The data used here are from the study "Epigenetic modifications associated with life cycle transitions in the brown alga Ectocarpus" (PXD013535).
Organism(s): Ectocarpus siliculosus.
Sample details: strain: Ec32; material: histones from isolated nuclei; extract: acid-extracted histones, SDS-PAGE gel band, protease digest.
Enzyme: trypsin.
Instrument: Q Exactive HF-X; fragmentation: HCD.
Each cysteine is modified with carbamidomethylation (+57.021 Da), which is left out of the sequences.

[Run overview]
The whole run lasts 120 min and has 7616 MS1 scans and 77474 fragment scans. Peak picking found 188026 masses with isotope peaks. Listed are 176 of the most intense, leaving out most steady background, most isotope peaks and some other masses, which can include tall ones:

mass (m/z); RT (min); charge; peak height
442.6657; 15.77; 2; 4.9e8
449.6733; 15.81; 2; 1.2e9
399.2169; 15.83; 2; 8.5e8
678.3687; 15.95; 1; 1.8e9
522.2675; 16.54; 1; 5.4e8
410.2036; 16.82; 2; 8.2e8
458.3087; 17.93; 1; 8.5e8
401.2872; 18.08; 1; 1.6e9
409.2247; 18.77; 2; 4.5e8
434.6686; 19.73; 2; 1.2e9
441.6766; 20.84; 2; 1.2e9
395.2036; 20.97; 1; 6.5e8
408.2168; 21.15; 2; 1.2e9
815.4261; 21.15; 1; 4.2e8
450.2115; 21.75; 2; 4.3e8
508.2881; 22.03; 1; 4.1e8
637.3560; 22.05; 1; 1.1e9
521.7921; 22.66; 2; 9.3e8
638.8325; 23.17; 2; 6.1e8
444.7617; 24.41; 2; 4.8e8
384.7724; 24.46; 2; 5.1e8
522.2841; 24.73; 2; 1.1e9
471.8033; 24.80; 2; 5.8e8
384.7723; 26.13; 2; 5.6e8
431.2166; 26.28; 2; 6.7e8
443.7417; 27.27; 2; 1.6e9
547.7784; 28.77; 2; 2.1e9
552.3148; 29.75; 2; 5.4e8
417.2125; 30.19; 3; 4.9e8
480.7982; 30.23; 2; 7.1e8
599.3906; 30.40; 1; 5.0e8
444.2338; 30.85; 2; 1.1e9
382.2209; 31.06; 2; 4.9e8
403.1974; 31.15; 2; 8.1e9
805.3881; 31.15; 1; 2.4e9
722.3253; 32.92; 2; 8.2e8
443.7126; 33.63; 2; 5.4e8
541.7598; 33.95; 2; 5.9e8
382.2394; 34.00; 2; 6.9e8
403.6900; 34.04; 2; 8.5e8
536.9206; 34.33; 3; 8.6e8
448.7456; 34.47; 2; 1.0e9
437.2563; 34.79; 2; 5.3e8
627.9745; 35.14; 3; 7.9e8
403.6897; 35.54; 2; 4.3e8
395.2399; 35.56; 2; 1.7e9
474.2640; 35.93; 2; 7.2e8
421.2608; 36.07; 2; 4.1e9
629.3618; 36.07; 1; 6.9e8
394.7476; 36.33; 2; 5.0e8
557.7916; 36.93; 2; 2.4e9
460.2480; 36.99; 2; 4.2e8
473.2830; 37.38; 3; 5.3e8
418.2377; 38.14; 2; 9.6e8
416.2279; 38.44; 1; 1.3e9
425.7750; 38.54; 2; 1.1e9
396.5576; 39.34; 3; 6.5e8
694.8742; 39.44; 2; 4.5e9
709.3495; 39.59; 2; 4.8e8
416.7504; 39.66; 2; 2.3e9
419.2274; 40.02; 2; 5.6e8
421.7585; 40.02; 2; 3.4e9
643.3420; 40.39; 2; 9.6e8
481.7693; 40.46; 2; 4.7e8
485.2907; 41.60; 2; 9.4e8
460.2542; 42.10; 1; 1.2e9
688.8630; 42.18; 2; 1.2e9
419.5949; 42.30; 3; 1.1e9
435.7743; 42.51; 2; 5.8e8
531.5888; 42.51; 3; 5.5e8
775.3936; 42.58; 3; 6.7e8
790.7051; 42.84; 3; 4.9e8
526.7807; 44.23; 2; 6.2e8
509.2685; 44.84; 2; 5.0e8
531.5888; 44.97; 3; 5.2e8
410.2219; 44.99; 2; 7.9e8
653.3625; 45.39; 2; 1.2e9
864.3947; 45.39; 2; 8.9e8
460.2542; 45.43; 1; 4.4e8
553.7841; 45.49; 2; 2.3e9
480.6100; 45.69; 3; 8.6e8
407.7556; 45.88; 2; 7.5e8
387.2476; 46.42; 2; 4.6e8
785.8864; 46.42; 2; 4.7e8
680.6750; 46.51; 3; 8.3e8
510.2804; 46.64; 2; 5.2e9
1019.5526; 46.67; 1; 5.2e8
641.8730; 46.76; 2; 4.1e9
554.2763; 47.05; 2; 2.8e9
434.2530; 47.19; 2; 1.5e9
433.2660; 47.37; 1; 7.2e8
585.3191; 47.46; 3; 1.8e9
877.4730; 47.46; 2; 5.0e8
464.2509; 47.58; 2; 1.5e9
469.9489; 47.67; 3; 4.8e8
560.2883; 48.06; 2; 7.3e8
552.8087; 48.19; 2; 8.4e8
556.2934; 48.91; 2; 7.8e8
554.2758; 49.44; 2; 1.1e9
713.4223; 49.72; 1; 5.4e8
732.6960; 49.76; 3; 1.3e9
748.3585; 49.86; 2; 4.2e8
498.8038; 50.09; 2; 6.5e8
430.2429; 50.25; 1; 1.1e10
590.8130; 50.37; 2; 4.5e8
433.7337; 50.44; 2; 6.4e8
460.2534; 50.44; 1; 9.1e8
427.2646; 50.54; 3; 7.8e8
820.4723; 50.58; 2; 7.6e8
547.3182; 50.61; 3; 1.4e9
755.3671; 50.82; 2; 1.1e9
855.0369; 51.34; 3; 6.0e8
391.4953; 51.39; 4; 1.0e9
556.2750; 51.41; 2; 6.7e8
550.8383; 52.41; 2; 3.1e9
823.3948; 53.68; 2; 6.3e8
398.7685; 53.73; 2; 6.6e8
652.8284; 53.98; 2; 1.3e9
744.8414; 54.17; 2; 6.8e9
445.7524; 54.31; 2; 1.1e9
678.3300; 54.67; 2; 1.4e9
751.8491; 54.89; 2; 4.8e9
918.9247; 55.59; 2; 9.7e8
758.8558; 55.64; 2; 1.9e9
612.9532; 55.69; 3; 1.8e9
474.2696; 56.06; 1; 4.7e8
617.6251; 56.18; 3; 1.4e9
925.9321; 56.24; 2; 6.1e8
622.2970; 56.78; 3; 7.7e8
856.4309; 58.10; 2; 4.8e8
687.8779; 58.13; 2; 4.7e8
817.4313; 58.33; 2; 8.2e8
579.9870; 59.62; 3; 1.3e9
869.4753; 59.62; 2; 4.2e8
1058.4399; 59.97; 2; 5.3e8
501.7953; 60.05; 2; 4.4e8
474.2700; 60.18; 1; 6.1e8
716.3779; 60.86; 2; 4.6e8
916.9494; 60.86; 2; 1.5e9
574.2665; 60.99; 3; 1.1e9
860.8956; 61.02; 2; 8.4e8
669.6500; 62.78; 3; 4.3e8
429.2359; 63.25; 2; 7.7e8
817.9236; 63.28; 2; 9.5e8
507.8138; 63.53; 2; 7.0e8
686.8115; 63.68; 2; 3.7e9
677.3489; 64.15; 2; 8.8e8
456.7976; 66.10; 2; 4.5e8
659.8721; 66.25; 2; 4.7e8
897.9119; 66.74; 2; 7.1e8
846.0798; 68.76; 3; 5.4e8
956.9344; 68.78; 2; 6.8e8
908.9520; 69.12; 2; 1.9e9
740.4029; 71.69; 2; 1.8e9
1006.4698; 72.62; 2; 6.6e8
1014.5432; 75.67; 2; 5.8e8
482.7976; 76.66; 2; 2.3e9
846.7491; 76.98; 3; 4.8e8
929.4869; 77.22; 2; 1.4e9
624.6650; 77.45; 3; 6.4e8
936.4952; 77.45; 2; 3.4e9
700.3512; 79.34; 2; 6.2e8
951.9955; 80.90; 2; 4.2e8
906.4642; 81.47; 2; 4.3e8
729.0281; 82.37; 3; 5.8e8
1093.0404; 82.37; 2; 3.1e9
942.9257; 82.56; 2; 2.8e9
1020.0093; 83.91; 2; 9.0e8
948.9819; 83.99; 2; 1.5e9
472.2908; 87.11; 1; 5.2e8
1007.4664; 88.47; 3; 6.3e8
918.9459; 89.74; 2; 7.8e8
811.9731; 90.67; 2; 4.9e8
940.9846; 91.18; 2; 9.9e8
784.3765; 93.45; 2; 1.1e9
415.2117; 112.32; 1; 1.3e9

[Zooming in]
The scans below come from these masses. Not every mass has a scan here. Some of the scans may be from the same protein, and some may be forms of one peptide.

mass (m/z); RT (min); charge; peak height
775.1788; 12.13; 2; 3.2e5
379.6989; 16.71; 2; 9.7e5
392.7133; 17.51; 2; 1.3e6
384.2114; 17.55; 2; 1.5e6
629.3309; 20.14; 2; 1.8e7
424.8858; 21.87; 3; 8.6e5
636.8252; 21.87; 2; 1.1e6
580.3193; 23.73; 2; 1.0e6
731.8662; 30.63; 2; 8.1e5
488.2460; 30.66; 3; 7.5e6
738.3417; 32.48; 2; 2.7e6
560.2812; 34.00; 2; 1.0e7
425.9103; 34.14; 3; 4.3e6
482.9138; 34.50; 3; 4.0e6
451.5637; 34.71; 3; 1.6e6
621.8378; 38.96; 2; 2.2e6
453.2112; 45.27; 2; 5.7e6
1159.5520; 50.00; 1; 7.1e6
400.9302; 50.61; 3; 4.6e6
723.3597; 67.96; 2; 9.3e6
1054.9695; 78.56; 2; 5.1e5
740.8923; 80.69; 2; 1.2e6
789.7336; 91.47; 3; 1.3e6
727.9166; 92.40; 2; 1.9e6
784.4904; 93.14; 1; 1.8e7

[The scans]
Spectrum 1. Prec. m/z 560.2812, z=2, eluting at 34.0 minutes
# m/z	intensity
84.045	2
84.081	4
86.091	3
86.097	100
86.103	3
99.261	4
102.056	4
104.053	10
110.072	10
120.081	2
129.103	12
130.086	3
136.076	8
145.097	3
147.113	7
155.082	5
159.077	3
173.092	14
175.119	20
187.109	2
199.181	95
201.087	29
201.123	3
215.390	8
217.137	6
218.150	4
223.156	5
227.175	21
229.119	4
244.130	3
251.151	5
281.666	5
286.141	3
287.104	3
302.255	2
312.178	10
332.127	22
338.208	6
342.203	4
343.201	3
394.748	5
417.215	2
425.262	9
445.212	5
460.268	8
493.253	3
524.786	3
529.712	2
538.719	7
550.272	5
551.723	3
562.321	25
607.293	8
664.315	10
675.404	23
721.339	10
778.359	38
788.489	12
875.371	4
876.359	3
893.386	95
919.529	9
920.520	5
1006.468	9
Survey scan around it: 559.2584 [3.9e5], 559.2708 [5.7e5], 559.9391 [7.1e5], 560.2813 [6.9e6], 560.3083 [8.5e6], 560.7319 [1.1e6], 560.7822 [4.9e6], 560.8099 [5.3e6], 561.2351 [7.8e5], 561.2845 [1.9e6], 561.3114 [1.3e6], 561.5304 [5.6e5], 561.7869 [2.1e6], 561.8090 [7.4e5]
Interpretation: IIDGGGGGGGGFR
Confidence in the match: confident, 99%
Fragment annotation: 86.097 is immonium L/I, 120.081 is immonium F, 175.119 is y1, 199.181 is a2, 201.123 is int. ID-CO, 227.175 is b2, 229.119 is int. ID, 286.141 is int. IDG, 342.203 is b3, 493.253 is y5, 550.272 is y6, 607.293 is y7, 664.315 is y8, 721.339 is y9, 778.359 is y10, 875.371 is y11-H2O, 876.359 is y11-NH3, 893.386 is y11, 1006.468 is y12
Further peaks fit a co-eluting peptide: AEMILHLHR [z=2] - 201.087 is b2, 312.178 is y2, 332.127 is b3, 425.262 is y3, 445.212 is b4, 562.321 is y4, 675.404 is y5, 788.489 is y6, 919.529 is y7

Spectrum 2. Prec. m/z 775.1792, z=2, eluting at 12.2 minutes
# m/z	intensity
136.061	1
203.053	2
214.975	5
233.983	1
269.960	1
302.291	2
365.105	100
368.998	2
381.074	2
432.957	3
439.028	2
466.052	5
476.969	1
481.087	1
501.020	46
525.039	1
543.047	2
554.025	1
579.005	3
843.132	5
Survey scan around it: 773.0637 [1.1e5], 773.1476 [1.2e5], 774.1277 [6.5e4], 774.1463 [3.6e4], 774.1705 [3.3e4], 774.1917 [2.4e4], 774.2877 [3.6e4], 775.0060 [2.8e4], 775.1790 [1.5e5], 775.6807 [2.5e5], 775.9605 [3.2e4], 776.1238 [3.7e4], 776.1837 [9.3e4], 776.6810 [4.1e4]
Interpretation: unidentified

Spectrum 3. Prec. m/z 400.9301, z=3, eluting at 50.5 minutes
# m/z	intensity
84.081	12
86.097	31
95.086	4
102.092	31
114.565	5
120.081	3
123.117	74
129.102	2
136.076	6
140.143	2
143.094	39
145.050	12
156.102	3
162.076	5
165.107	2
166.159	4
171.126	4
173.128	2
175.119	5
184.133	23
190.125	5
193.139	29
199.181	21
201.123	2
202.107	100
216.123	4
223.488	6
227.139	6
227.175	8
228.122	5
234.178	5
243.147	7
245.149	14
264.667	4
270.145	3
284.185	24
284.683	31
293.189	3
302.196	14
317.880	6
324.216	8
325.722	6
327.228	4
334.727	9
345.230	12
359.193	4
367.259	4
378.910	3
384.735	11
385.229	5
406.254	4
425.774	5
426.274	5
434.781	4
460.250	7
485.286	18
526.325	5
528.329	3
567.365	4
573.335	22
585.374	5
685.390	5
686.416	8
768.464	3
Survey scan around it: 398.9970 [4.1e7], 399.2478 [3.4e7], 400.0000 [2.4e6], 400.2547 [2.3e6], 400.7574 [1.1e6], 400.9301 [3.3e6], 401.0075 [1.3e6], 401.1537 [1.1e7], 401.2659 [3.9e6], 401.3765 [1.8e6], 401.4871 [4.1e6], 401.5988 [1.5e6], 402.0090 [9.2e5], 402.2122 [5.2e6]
Interpretation: no peptide assigned

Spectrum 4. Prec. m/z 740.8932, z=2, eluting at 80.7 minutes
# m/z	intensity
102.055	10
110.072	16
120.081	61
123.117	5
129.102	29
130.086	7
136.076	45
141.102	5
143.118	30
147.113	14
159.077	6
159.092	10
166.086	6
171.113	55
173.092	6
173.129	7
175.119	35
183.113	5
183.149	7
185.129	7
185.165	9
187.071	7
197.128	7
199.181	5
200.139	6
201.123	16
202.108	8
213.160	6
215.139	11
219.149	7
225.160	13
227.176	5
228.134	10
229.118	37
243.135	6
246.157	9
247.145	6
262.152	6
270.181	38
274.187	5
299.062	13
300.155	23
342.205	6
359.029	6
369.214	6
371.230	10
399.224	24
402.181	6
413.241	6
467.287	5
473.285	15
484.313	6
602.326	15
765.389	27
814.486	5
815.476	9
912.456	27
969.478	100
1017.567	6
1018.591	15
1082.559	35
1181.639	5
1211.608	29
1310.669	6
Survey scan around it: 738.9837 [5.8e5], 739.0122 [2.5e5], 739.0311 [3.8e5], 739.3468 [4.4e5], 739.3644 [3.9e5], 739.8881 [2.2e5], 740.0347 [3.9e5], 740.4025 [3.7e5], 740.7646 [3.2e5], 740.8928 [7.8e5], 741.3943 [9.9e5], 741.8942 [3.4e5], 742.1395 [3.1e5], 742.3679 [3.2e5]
Interpretation: GLVELGFYENLAR
Confidence in the match: confident, 99%
Fragment annotation: 102.055 is immonium E, 120.081 is immonium F, 136.076 is immonium Y, 143.118 is a2, 171.113 is b2, 175.119 is y1, 185.129 is int. LA, 185.165 is int. LV-CO, 200.139 is int. NL-CO, 201.123 is int. VE-CO, 213.160 is int. LV, 215.139 is int. EL-CO, 228.134 is int. NL, 229.118 is int. VE, 243.135 is int. EL, 246.157 is y2, 270.181 is b3, 300.155 is int. ELG, 342.205 is int. LVE, 371.230 is a4, 399.224 is b4, 473.285 is y4, 602.326 is y5, 765.389 is y6, 912.456 is y7, 969.478 is y8, 1082.559 is y9, 1211.608 is y10, 1310.669 is y11

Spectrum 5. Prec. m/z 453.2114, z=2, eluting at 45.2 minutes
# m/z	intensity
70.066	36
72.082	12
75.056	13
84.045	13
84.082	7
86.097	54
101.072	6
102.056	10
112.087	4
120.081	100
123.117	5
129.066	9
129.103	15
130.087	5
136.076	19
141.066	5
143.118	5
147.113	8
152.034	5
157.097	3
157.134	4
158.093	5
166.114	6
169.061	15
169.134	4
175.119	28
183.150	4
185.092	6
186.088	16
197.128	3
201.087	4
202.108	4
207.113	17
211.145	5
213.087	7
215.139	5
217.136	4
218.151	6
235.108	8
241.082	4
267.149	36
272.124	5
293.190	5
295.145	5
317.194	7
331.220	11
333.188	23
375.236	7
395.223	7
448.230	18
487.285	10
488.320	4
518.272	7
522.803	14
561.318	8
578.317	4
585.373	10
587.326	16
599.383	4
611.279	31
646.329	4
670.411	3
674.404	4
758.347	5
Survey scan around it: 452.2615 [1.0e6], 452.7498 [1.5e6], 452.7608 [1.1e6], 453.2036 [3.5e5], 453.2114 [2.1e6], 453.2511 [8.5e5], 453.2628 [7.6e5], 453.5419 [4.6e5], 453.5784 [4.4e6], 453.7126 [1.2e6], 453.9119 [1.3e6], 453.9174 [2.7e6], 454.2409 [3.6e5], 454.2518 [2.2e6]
Interpretation: FFYDGTR
Confidence in the match: fairly confident, 85%
Other possibilities: something unlisted (doubtful, 15%)
Fragment annotation: 112.087 is immonium R-NH3, 120.081 is immonium F, 136.076 is immonium Y, 158.093 is y1-NH3, 175.119 is y1, 267.149 is a2, 295.145 is b2, 333.188 is y3, 611.279 is y5, 758.347 is y6

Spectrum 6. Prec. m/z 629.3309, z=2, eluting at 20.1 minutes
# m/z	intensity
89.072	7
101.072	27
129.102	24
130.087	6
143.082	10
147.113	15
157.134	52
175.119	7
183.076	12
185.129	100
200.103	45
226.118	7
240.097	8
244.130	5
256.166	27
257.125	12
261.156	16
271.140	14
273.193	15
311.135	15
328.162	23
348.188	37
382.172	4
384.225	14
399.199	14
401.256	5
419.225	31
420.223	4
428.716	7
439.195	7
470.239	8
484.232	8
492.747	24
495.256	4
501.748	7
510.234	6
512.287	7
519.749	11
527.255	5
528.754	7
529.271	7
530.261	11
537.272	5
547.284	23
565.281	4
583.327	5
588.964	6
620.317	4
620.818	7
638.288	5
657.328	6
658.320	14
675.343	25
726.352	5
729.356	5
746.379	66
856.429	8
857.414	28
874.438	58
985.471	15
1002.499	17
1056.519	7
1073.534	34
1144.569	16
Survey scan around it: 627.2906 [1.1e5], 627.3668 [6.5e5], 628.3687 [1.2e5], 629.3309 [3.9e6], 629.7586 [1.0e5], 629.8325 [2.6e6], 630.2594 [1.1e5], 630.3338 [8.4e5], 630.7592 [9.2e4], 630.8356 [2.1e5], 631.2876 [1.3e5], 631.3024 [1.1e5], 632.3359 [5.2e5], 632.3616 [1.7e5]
Interpretation: IAAQQAQQASNK
Confidence in the match: confident, 99%
Fragment annotation: 101.072 is immonium Q, 129.102 is y1-H2O, 130.087 is y1-NH3, 143.082 is int. AA, 147.113 is y1, 157.134 is a2, 185.129 is b2, 200.103 is int. AQ, 244.130 is y2-NH3, 256.166 is b3, 257.125 is int. QQ, 261.156 is y2, 271.140 is int. AAQ, 328.162 is int. AQQ, 348.188 is y3, 384.225 is b4, 399.199 is int. AAQQ, 419.225 is y4, 428.716 is y8-H2O++, 492.747 is y9-H2O++, 495.256 is b5-NH3, 501.748 is y9++, 512.287 is b5, 528.754 is y10-NH3++, 529.271 is y5-H2O, 530.261 is y5-NH3, 537.272 is y10++, 547.284 is y5, 620.818 is prec-NH3++, 657.328 is y6-H2O, 658.320 is y6-NH3, 675.343 is y6, 729.356 is y7-NH3, 746.379 is y7, 856.429 is y8-H2O, 857.414 is y8-NH3, 874.438 is y8, 985.471 is y9-NH3, 1002.499 is y9, 1073.534 is y10, 1144.569 is y11

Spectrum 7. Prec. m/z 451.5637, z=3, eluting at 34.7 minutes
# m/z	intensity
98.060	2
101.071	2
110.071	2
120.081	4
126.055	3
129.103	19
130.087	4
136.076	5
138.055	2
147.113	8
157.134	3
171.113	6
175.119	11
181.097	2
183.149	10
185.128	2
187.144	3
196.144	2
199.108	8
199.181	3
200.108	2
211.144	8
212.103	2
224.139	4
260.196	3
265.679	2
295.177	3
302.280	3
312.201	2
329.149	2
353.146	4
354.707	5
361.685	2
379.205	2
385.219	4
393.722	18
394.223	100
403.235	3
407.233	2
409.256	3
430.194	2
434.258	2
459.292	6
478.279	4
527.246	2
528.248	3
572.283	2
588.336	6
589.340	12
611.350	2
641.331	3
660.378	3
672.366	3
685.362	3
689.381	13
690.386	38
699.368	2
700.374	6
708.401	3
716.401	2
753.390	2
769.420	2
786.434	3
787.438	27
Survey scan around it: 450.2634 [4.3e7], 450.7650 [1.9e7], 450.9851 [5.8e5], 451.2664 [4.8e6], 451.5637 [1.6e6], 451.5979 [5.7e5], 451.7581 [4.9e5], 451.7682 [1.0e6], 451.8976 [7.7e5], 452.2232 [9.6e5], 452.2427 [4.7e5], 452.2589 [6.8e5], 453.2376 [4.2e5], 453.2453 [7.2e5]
Interpretation: unassigned

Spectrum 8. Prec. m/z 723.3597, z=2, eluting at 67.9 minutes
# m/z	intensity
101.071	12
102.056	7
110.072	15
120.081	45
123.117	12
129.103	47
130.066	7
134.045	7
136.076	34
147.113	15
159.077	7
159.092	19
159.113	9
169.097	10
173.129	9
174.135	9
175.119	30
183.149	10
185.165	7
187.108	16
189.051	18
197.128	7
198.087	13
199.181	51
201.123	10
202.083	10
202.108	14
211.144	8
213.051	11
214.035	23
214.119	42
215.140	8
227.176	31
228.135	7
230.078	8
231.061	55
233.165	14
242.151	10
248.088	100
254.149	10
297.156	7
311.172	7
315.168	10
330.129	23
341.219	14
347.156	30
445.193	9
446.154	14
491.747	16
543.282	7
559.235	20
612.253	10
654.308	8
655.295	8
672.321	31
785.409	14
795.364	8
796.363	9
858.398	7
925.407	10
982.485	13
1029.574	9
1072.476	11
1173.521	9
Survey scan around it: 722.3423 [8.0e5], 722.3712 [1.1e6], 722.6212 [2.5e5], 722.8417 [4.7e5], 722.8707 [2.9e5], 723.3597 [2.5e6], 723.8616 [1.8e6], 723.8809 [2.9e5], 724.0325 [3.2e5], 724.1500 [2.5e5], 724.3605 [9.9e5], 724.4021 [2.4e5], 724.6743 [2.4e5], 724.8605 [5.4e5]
Interpretation: IINSDEIQSVVND
Confidence in the match: confident, 99%
Fragment annotation: 101.071 is immonium Q, 102.056 is immonium E, 134.045 is y1, 199.181 is a2, 227.176 is b2, 230.078 is y2-H2O, 231.061 is y2-NH3, 248.088 is y2, 297.156 is int. INS-H2O, 315.168 is int. INS, 330.129 is y3-NH3, 341.219 is b3, 347.156 is y3, 445.193 is int. SDEI, 446.154 is int. NSDE, 543.282 is b5, 654.308 is b6-H2O, 655.295 is b6-NH3, 672.321 is b6, 785.409 is b7, 982.485 is b9-H2O

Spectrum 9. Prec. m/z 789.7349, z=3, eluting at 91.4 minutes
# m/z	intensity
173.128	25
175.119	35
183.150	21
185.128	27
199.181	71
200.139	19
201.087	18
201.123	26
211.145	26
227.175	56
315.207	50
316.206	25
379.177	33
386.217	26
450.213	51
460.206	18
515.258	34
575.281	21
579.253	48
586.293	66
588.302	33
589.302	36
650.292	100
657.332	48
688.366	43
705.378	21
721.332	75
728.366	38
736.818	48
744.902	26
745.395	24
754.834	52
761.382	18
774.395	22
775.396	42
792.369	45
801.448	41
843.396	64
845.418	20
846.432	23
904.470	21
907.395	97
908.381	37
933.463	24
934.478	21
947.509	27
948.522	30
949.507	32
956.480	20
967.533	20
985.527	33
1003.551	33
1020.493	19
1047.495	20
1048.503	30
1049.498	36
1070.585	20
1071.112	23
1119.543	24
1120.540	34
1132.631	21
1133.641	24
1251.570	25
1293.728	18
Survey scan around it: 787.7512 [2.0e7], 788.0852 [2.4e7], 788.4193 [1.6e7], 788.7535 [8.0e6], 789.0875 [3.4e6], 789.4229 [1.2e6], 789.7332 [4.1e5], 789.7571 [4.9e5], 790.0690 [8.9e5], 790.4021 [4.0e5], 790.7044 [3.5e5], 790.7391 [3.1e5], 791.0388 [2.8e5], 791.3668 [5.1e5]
Interpretation: LIFGQEITTLGSSLDAAAEAGM[Oxidation]R
Confidence in the match: confident, 99%
Fragment annotation: 175.119 is y1, 199.181 is a2, 227.175 is b2, 379.177 is y3, 386.217 is y4-CH4SO, 450.213 is y4, 515.258 is y5-CH4SO, 579.253 is y5, 586.293 is y6-CH4SO, 650.292 is y6, 657.332 is y7-CH4SO, 688.366 is b6, 721.332 is y7, 728.366 is y8-CH4SO, 792.369 is y8, 801.448 is b7, 843.396 is y9-CH4SO, 907.395 is y9, 956.480 is y10-CH4SO, 985.527 is b9-H2O, 1003.551 is b9, 1251.570 is y13

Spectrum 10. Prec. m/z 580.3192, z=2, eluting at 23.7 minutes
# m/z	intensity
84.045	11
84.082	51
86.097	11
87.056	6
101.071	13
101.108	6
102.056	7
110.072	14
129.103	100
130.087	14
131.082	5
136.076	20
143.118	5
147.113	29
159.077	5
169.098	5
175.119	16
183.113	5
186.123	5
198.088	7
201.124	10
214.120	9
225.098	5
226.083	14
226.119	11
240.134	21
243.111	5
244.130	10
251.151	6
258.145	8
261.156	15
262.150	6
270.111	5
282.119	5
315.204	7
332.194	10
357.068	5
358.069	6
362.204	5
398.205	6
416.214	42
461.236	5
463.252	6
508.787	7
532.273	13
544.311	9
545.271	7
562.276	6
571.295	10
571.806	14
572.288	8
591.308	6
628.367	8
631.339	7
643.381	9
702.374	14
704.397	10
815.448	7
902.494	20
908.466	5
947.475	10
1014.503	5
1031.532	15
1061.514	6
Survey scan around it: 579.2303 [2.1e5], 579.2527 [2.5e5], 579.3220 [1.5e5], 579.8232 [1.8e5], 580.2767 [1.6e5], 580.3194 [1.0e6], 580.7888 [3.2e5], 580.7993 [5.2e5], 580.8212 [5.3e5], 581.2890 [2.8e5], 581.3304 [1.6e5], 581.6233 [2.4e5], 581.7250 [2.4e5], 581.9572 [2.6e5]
Interpretation: SLGSIAWGGRR
Confidence in the match: leaning, 75%
Other possibilities: SAVEAIEAKGGK (doubtful, 5%); something unlisted (doubtful, 20%)
The evidence is split between these peptides.
Fragment annotation (first sequence): 86.097 is immonium L/I, 175.119 is y1, 183.113 is b2-H2O, 201.124 is b2, 240.134 is b3-H2O, 258.145 is b3, 571.806 is prec-NH3++, 631.339 is y5, 702.374 is y6, 815.448 is y7, 902.494 is y8
Further peaks fit a co-eluting peptide: VNDQLQTTNK [z=2] - 147.113 is y1, 214.120 is b2, 261.156 is y2, 362.204 is y3, 463.252 is y4, 591.308 is y5, 704.397 is y6, 947.475 is y8, 1061.514 is y9

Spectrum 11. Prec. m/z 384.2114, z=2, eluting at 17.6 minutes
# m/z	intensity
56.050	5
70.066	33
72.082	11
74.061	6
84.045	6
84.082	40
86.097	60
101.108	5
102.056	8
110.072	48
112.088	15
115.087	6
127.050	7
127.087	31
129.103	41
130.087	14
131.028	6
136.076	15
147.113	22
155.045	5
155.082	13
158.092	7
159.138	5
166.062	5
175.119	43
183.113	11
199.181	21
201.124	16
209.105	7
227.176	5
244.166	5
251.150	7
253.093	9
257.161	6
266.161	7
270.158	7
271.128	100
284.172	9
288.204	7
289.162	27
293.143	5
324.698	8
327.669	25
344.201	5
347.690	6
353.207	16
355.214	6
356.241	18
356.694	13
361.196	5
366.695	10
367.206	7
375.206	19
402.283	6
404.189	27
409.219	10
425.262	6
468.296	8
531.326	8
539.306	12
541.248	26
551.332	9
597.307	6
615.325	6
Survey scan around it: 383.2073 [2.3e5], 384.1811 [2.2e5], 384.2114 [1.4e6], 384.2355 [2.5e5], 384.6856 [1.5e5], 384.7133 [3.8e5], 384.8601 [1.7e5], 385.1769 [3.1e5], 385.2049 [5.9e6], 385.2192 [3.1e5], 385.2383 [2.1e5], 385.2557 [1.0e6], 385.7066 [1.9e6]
Interpretation: ILHDGGR
Confidence in the match: confident, 99%
Fragment annotation: 86.097 is immonium L/I, 110.072 is immonium H, 112.088 is immonium R-NH3, 158.092 is y1-NH3, 175.119 is y1, 199.181 is a2, 227.176 is b2, 251.150 is int. LH, 253.093 is int. HD, 271.128 is y5++, 289.162 is y3, 327.669 is y6++, 375.206 is prec-H2O++, 404.189 is y4, 541.248 is y5

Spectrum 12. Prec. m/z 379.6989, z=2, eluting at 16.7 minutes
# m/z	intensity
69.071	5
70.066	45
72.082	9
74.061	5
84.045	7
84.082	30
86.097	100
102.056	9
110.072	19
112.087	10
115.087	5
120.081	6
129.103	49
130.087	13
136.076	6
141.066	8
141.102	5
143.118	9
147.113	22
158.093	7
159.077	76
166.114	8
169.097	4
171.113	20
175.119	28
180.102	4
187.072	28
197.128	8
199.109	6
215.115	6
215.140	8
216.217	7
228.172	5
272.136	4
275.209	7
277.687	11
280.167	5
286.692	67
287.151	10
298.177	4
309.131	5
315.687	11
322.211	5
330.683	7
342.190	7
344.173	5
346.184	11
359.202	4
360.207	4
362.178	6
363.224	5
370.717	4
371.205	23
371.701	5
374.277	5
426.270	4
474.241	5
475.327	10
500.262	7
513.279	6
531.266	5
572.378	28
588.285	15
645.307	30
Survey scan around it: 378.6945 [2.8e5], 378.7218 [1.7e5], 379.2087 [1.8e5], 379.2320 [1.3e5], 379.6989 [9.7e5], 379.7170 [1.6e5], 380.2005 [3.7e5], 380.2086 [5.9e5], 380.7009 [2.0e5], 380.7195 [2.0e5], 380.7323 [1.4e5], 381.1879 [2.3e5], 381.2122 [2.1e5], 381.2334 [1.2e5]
Interpretation: IGGGGAGGGR
Confidence in the match: confident, 99%
Fragment annotation: 86.097 is immonium L/I, 112.087 is immonium R-NH3, 143.118 is a2, 158.093 is y1-NH3, 171.113 is b2, 175.119 is y1, 215.115 is y2-NH3, 272.136 is y3-NH3, 346.184 is y4, 474.241 is y6, 531.266 is y7, 588.285 is y8, 645.307 is y9

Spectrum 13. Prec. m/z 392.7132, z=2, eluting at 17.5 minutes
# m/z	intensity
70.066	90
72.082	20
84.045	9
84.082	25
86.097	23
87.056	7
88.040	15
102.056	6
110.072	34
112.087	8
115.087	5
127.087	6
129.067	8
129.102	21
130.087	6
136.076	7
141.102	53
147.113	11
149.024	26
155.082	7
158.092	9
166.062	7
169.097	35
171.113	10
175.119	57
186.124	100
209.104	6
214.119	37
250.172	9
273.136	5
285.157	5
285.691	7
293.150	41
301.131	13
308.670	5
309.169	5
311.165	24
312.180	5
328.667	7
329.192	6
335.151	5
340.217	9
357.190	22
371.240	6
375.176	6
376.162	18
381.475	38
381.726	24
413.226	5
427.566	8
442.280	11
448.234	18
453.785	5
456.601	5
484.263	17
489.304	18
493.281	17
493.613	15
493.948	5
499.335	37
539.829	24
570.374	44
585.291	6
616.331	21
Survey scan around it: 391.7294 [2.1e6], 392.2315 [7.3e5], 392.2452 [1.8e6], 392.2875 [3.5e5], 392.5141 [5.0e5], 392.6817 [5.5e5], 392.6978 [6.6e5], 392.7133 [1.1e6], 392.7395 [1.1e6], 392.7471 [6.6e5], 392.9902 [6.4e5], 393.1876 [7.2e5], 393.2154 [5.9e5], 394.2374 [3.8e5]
Interpretation: APPATAEK
Confidence in the match: leaning, 75%
Other possibilities: PAPATEAK (doubtful, 25%)
The evidence is split between these peptides.
Fragment annotation (first sequence): 70.066 is immonium P, 84.045 is immonium E-H2O, 84.082 is immonium K-NH3, 102.056 is immonium E, 129.102 is y1-H2O, 130.087 is y1-NH3, 141.102 is a2, 147.113 is y1, 169.097 is b2, 308.670 is y6++, 616.331 is y6

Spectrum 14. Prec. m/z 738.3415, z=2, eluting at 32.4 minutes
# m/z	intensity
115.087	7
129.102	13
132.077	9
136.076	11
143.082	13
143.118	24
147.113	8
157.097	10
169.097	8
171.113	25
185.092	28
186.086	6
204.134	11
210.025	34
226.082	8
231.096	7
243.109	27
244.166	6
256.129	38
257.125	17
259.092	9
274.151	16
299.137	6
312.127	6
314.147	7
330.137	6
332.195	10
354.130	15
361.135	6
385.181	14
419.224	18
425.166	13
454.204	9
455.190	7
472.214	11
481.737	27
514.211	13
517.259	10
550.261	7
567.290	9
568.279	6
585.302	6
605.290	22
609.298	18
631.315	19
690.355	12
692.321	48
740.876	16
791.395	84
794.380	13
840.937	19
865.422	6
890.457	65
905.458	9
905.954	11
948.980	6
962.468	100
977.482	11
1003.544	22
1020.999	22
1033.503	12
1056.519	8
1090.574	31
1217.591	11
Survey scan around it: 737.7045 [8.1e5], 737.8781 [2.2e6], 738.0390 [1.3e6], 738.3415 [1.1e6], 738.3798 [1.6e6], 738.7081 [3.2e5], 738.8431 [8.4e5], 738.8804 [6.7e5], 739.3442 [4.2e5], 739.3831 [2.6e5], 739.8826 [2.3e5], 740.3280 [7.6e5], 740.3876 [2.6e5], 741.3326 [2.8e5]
Interpretation: unidentified
Seems to contain ions of: AANQSIVVSGESGAGK [z=2] - 143.082 is b2, 147.113 is y1, 204.134 is y2, 257.125 is b3, 332.195 is y4, 385.181 is b4, 419.224 is y5, 472.214 is b5, 585.302 is b6, 605.290 is y7, 692.321 is y8, 791.395 is y9, 890.457 is y10, 1003.544 is y11, 1090.574 is y12

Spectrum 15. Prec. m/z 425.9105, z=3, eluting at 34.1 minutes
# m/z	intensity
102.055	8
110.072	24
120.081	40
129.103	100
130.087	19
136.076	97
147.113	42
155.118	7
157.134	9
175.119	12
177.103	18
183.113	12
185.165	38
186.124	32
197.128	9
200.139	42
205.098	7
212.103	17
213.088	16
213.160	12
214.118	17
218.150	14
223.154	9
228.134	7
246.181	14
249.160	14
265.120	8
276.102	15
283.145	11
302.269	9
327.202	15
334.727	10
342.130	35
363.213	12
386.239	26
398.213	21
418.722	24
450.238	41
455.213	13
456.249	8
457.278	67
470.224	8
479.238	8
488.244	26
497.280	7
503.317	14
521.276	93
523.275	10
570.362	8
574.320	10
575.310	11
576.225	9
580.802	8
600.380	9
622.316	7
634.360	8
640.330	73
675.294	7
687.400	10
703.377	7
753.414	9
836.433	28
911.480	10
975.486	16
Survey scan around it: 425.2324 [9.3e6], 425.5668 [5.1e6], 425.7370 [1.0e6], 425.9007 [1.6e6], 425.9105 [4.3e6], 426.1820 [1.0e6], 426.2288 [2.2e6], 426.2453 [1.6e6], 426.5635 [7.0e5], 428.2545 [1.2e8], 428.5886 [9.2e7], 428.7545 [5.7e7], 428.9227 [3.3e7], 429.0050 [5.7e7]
Interpretation: IVNLPNQVGGHK
Confidence in the match: confident, 99%
Fragment annotation: 110.072 is immonium H, 129.103 is y1-H2O, 130.087 is y1-NH3, 147.113 is y1, 185.165 is a2, 213.160 is b2, 327.202 is b3, 398.213 is y4, 418.722 is y8++, 497.280 is y5, 634.360 is b6-NH3, 836.433 is y8
Further peaks fit a co-eluting peptide: LGKPDEIAGM[Oxidation]VK [z=3] - 246.181 is y2, 450.238 is y4, 521.276 is y5, 640.330 is b6, 753.414 is b7, 975.486 is y9

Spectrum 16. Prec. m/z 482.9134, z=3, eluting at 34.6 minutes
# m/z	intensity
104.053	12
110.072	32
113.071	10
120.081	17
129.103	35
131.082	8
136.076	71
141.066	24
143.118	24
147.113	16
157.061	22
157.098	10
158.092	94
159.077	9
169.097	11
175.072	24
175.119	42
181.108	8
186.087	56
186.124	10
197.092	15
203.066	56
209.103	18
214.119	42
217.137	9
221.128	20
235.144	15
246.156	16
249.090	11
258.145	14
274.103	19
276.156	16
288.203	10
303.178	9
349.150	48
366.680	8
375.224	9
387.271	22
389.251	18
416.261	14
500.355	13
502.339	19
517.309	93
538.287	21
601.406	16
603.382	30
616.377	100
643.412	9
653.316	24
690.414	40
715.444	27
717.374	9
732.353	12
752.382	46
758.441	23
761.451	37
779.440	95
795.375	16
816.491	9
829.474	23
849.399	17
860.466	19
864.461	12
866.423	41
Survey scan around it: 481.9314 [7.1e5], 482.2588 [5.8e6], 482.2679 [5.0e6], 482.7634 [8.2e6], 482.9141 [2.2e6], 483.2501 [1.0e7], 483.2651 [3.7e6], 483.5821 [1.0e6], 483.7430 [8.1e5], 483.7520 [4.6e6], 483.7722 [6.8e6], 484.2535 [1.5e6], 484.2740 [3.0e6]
Interpretation: GVMLSLNPHHDAR
Confidence in the match: fairly confident, 90%
Fragment annotation: 104.053 is immonium M, 110.072 is immonium H, 129.103 is a2, 157.098 is b2, 158.092 is y1-NH3, 175.119 is y1, 246.156 is y2, 366.680 is y6++, 732.353 is y6
Further peaks fit a co-eluting peptide: M[Oxidation]TNTIVIR [z=2] - 249.090 is b2, 288.203 is y2, 387.271 is y3, 500.355 is y4, 601.406 is y5, 715.444 is y6, 816.491 is y7

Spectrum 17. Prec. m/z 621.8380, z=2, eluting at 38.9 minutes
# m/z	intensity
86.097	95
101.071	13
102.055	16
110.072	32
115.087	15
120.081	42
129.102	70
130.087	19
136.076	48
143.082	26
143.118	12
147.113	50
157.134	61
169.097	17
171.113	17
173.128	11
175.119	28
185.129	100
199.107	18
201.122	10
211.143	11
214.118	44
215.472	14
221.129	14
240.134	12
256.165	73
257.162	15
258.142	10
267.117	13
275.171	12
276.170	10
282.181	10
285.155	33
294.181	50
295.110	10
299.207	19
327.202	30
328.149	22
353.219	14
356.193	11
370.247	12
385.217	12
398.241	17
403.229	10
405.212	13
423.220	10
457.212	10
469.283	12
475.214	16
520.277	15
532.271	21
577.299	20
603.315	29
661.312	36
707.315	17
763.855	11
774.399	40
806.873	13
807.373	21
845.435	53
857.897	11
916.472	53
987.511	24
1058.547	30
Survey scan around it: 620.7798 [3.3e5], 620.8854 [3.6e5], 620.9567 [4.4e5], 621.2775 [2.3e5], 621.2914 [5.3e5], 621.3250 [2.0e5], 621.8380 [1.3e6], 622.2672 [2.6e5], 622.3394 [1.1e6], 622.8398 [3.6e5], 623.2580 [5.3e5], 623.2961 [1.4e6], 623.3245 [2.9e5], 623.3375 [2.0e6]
Interpretation: LAAAAALEEQQK
Confidence in the match: confident, 99%
Fragment annotation: 86.097 is immonium L/I, 101.071 is immonium Q, 102.055 is immonium E, 115.087 is int. AA-CO, 129.102 is y1-H2O, 130.087 is y1-NH3, 143.082 is int. AA, 147.113 is y1, 157.134 is a2, 185.129 is b2, 214.118 is int. AAA, 256.165 is b3, 257.162 is y2-H2O, 258.142 is y2-NH3, 275.171 is y2, 285.155 is int. AAAA, 299.207 is a4, 327.202 is b4, 370.247 is a5, 385.217 is y3-H2O, 398.241 is b5, 403.229 is y3, 423.220 is y7++, 532.271 is y4, 661.312 is y5, 774.399 is y6, 845.435 is y7, 916.472 is y8, 987.511 is y9, 1058.547 is y10

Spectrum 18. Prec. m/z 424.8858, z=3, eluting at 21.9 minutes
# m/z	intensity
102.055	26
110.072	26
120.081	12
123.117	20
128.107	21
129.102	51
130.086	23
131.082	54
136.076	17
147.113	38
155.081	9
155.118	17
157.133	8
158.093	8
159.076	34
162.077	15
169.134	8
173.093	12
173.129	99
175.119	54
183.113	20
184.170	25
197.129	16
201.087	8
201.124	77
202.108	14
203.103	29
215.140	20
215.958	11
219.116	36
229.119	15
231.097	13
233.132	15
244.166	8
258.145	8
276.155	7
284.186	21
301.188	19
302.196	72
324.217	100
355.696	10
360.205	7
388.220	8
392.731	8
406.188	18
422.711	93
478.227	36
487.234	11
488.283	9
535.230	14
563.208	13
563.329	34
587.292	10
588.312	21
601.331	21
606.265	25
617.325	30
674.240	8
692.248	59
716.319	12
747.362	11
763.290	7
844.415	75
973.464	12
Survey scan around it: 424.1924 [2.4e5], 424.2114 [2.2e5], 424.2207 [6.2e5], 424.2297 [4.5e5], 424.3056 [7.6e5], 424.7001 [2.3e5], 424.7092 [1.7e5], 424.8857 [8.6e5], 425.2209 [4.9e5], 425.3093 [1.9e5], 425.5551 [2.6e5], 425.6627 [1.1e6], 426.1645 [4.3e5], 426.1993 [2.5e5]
Interpretation: VTVEPGEREEK
Confidence in the match: confident, 99%
Fragment annotation: 102.055 is immonium E, 129.102 is y1-H2O, 130.086 is y1-NH3, 147.113 is y1, 173.129 is a2, 183.113 is b2-H2O, 201.124 is b2, 203.103 is y3++, 258.145 is y2-H2O, 276.155 is y2, 422.711 is y7++, 478.227 is y8-H2O++, 487.234 is y8++, 587.292 is y10++, 747.362 is y6, 844.415 is y7, 973.464 is y8

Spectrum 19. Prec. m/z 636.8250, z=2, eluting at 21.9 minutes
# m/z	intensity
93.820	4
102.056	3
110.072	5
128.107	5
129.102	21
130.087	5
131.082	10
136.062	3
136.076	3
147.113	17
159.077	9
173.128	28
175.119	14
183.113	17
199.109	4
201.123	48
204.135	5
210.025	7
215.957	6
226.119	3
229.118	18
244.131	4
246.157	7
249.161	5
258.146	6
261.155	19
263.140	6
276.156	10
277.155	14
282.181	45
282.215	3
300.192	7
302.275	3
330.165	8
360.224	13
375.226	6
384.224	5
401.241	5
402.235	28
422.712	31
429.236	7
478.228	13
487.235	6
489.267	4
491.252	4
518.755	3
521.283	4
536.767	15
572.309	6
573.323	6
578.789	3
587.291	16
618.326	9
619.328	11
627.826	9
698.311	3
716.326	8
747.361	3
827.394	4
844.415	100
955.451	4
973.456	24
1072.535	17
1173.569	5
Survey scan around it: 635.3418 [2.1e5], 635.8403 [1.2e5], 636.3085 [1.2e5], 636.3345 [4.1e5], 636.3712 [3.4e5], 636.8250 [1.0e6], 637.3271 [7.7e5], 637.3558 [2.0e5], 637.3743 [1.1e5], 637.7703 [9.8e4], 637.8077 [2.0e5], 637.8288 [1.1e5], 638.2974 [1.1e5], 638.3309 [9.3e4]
The same neutral mass as scan 18, in a different charge state and at about the same time. The peaks in common include scan 18's y1, y2, y6, y7, y7++, y8, y8++ and y10++.
Interpretation: VTVEPGEREEK
Confidence in the match: confident, 99%
Fragment annotation: 102.056 is immonium E, 129.102 is y1-H2O, 130.087 is y1-NH3, 147.113 is y1, 173.128 is a2, 183.113 is b2-H2O, 201.123 is b2, 229.118 is int. VE, 258.146 is y2-H2O, 276.156 is y2, 282.181 is b3-H2O, 300.192 is b3, 330.165 is int. TVE, 401.241 is a4, 422.712 is y7++, 429.236 is b4, 478.228 is y8-H2O++, 487.235 is y8++, 536.767 is y9++, 587.291 is y10++, 627.826 is prec-H2O++, 698.311 is int. PGEREE, 747.361 is y6, 827.394 is y7-NH3, 844.415 is y7, 955.451 is y8-H2O, 973.456 is y8, 1072.535 is y9, 1173.569 is y10

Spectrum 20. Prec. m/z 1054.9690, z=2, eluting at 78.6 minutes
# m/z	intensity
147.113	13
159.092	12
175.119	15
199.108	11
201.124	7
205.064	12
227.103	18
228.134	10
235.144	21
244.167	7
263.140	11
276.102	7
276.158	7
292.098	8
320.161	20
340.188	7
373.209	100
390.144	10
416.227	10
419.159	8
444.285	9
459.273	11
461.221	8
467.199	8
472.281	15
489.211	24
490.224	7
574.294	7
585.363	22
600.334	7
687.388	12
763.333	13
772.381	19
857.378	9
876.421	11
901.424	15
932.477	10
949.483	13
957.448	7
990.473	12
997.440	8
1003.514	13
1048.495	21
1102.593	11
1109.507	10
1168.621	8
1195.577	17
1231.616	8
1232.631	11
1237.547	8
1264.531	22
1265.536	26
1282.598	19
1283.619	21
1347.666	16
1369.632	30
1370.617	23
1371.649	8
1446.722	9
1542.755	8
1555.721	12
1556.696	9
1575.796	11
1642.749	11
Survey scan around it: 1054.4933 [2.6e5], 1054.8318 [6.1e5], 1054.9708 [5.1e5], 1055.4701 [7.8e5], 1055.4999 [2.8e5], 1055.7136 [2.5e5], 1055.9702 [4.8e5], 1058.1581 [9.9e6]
Interpretation: YVGM[Oxidation]SWSSFFEGDQVPEK
Confidence in the match: confident, 99%
Fragment annotation: 147.113 is y1, 159.092 is immonium W, 235.144 is a2, 263.140 is b2, 276.158 is y2, 292.098 is int. GM[Oxidation]S, 320.161 is b3, 373.209 is y3, 467.199 is b4, 472.281 is y4, 600.334 is y5, 772.381 is y7, 901.424 is y8, 997.440 is b9-CH4SO, 1048.495 is y9, 1195.577 is y10, 1282.598 is y11, 1369.632 is y12, 1555.721 is y13, 1642.749 is y14

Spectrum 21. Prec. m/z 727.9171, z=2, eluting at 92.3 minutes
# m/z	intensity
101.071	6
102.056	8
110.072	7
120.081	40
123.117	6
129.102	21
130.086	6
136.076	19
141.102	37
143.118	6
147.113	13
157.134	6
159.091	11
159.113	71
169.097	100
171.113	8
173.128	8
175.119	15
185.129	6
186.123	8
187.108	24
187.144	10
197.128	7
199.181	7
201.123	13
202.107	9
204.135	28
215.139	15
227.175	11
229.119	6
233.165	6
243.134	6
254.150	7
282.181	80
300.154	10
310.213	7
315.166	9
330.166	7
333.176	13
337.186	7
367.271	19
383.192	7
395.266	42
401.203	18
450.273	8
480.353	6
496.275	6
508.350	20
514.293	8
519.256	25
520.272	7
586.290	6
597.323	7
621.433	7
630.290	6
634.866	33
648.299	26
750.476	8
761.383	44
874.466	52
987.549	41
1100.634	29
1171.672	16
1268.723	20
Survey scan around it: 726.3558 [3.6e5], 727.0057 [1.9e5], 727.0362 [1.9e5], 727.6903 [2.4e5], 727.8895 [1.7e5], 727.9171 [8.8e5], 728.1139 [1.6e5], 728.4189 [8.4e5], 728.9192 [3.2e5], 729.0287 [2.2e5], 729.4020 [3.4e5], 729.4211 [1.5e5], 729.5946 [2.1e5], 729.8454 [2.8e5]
Interpretation: SVPALLLLEWEGK
Confidence in the match: confident, 99%
Fragment annotation: 102.056 is immonium E, 129.102 is y1-H2O, 130.086 is y1-NH3, 147.113 is y1, 157.134 is int. AL-CO, 159.091 is immonium W, 159.113 is a2, 169.097 is b2-H2O, 185.129 is int. AL, 186.123 is y2-H2O, 187.108 is b2, 197.128 is int. VP, 199.181 is int. LL-CO, 204.135 is y2, 215.139 is int. LE-CO, 227.175 is int. LL, 243.134 is int. LE, 282.181 is int. PAL, 315.166 is y3-H2O, 333.176 is y3, 337.186 is b4-H2O, 395.266 is int. PALL, 450.273 is b5-H2O, 508.350 is int. PALLL, 519.256 is y4, 621.433 is int. PALLLL, 630.290 is y5-H2O, 634.866 is y11++, 648.299 is y5, 761.383 is y6, 874.466 is y7, 987.549 is y8, 1100.634 is y9, 1171.672 is y10, 1268.723 is y11

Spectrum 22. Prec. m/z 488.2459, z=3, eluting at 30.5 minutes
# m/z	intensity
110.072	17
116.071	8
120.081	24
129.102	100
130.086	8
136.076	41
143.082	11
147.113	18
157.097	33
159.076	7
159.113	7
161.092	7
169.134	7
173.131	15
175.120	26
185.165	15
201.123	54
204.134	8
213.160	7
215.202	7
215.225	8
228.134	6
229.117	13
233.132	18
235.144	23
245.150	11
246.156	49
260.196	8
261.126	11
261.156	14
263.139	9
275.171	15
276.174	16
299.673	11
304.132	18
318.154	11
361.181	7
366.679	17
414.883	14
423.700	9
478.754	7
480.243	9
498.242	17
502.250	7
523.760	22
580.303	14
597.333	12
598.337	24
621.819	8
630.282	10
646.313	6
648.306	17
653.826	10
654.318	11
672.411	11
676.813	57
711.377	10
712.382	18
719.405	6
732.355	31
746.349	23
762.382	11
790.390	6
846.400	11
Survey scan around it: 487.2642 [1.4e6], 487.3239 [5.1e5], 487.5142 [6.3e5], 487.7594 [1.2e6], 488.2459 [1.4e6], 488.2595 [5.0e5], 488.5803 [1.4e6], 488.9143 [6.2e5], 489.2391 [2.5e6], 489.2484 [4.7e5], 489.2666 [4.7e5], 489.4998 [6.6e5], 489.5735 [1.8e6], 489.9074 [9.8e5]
Against scan 16, the neutral mass is about 16.00 Da heavier. Shared peaks include that scan's b2, y1, y2, y6 and y6++.
Interpretation: GVM[Oxidation]LSLNPHHDAR
Confidence in the match: confident, 99%
Fragment annotation: 110.072 is immonium H, 129.102 is a2, 157.097 is b2, 175.120 is y1, 246.156 is y2, 304.132 is b3, 318.154 is y5++, 361.181 is y3, 366.679 is y6++, 423.700 is y7++, 480.243 is y8++, 498.242 is y4, 523.760 is y9++, 580.303 is y10++, 621.819 is y11-CH4SO++, 653.826 is y11++, 732.355 is y6, 846.400 is y7

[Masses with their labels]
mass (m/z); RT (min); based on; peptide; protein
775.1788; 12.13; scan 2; unknown; -
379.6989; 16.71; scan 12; IGGGGAGGGR; Chromatin target of PRMT1 protein C-terminal domain-containing protein (D8LTS8)
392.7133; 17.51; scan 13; APPATAEK (uncertain); Chromatin target of PRMT1 protein C-terminal domain-containing protein (D8LTS8), if the peptide is right
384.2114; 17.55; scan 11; ILHDGGR; Kinase (D8LKK9)
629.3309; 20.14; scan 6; IAAQQAQQASNK; Large ribosomal subunit protein uL4 C-terminal domain-containing protein (D7G1N6)
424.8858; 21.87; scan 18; VTVEPGEREEK; Kinase (D8LKK9)
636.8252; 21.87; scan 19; VTVEPGEREEK; Kinase (D8LKK9)
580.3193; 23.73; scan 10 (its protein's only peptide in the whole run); SLGSIAWGGRR (uncertain); Pentacotripeptide-repeat region of PRORP domain-containing protein (D7G7H2), if the peptide is right (rests on one peptide)
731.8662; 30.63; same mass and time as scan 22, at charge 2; GVM[Oxidation]LSLNPHHDAR; Large ribosomal subunit protein uL4 C-terminal domain-containing protein (D7G1N6)
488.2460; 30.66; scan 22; GVM[Oxidation]LSLNPHHDAR; Large ribosomal subunit protein uL4 C-terminal domain-containing protein (D7G1N6)
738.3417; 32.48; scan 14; unknown; -
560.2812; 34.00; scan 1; IIDGGGGGGGGFR; Chromatin target of PRMT1 protein C-terminal domain-containing protein (D8LTS8)
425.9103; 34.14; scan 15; IVNLPNQVGGHK; Kinase (D8LKK9)
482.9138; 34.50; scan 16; GVMLSLNPHHDAR; Large ribosomal subunit protein uL4 C-terminal domain-containing protein (D7G1N6)
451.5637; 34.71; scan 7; unknown; -
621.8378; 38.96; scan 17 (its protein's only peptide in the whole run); LAAAAALEEQQK; EsV-1-7 (D7FKH1) (rests on one peptide)
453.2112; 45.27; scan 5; FFYDGTR; Kinase (D8LKK9)
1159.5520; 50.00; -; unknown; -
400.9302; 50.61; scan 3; unknown; -
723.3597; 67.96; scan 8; IINSDEIQSVVND; Large ribosomal subunit protein uL4 C-terminal domain-containing protein (D7G1N6)
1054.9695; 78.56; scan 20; YVGM[Oxidation]SWSSFFEGDQVPEK; Kinase (D8LKK9)
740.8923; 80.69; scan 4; GLVELGFYENLAR; Kinase (D8LKK9)
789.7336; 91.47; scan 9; LIFGQEITTLGSSLDAAAEAGM[Oxidation]R; Kinase (D8LKK9)
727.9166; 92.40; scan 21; SVPALLLLEWEGK; Kinase (D8LKK9)
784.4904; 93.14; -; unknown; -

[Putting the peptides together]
- Scans 1 and 12: 2 peptides of Chromatin target of PRMT1 protein C-terminal domain-containing protein (Esi_0009_0145, D8LTS8). These scans cover residues 26-38 and 61-70 of its 247 residues. Scan 13 may belong here too.
- Scans 4, 5, 9, 11, 15, 18, 19, 20 and 21: 8 peptides of Kinase (Esi_0030_0140, D8LKK9). These scans cover residues 90-112, 139-150, 154-166, 179-198, 271-281, 299-316 and 339-345 of its 478 residues.
- Scans 6, 8, 16 and 22: 3 peptides of Large ribosomal subunit protein uL4 C-terminal domain-containing protein (Esi_0454_0002, D7G1N6). These scans cover residues 290-302 and 323-347 of its 379 residues.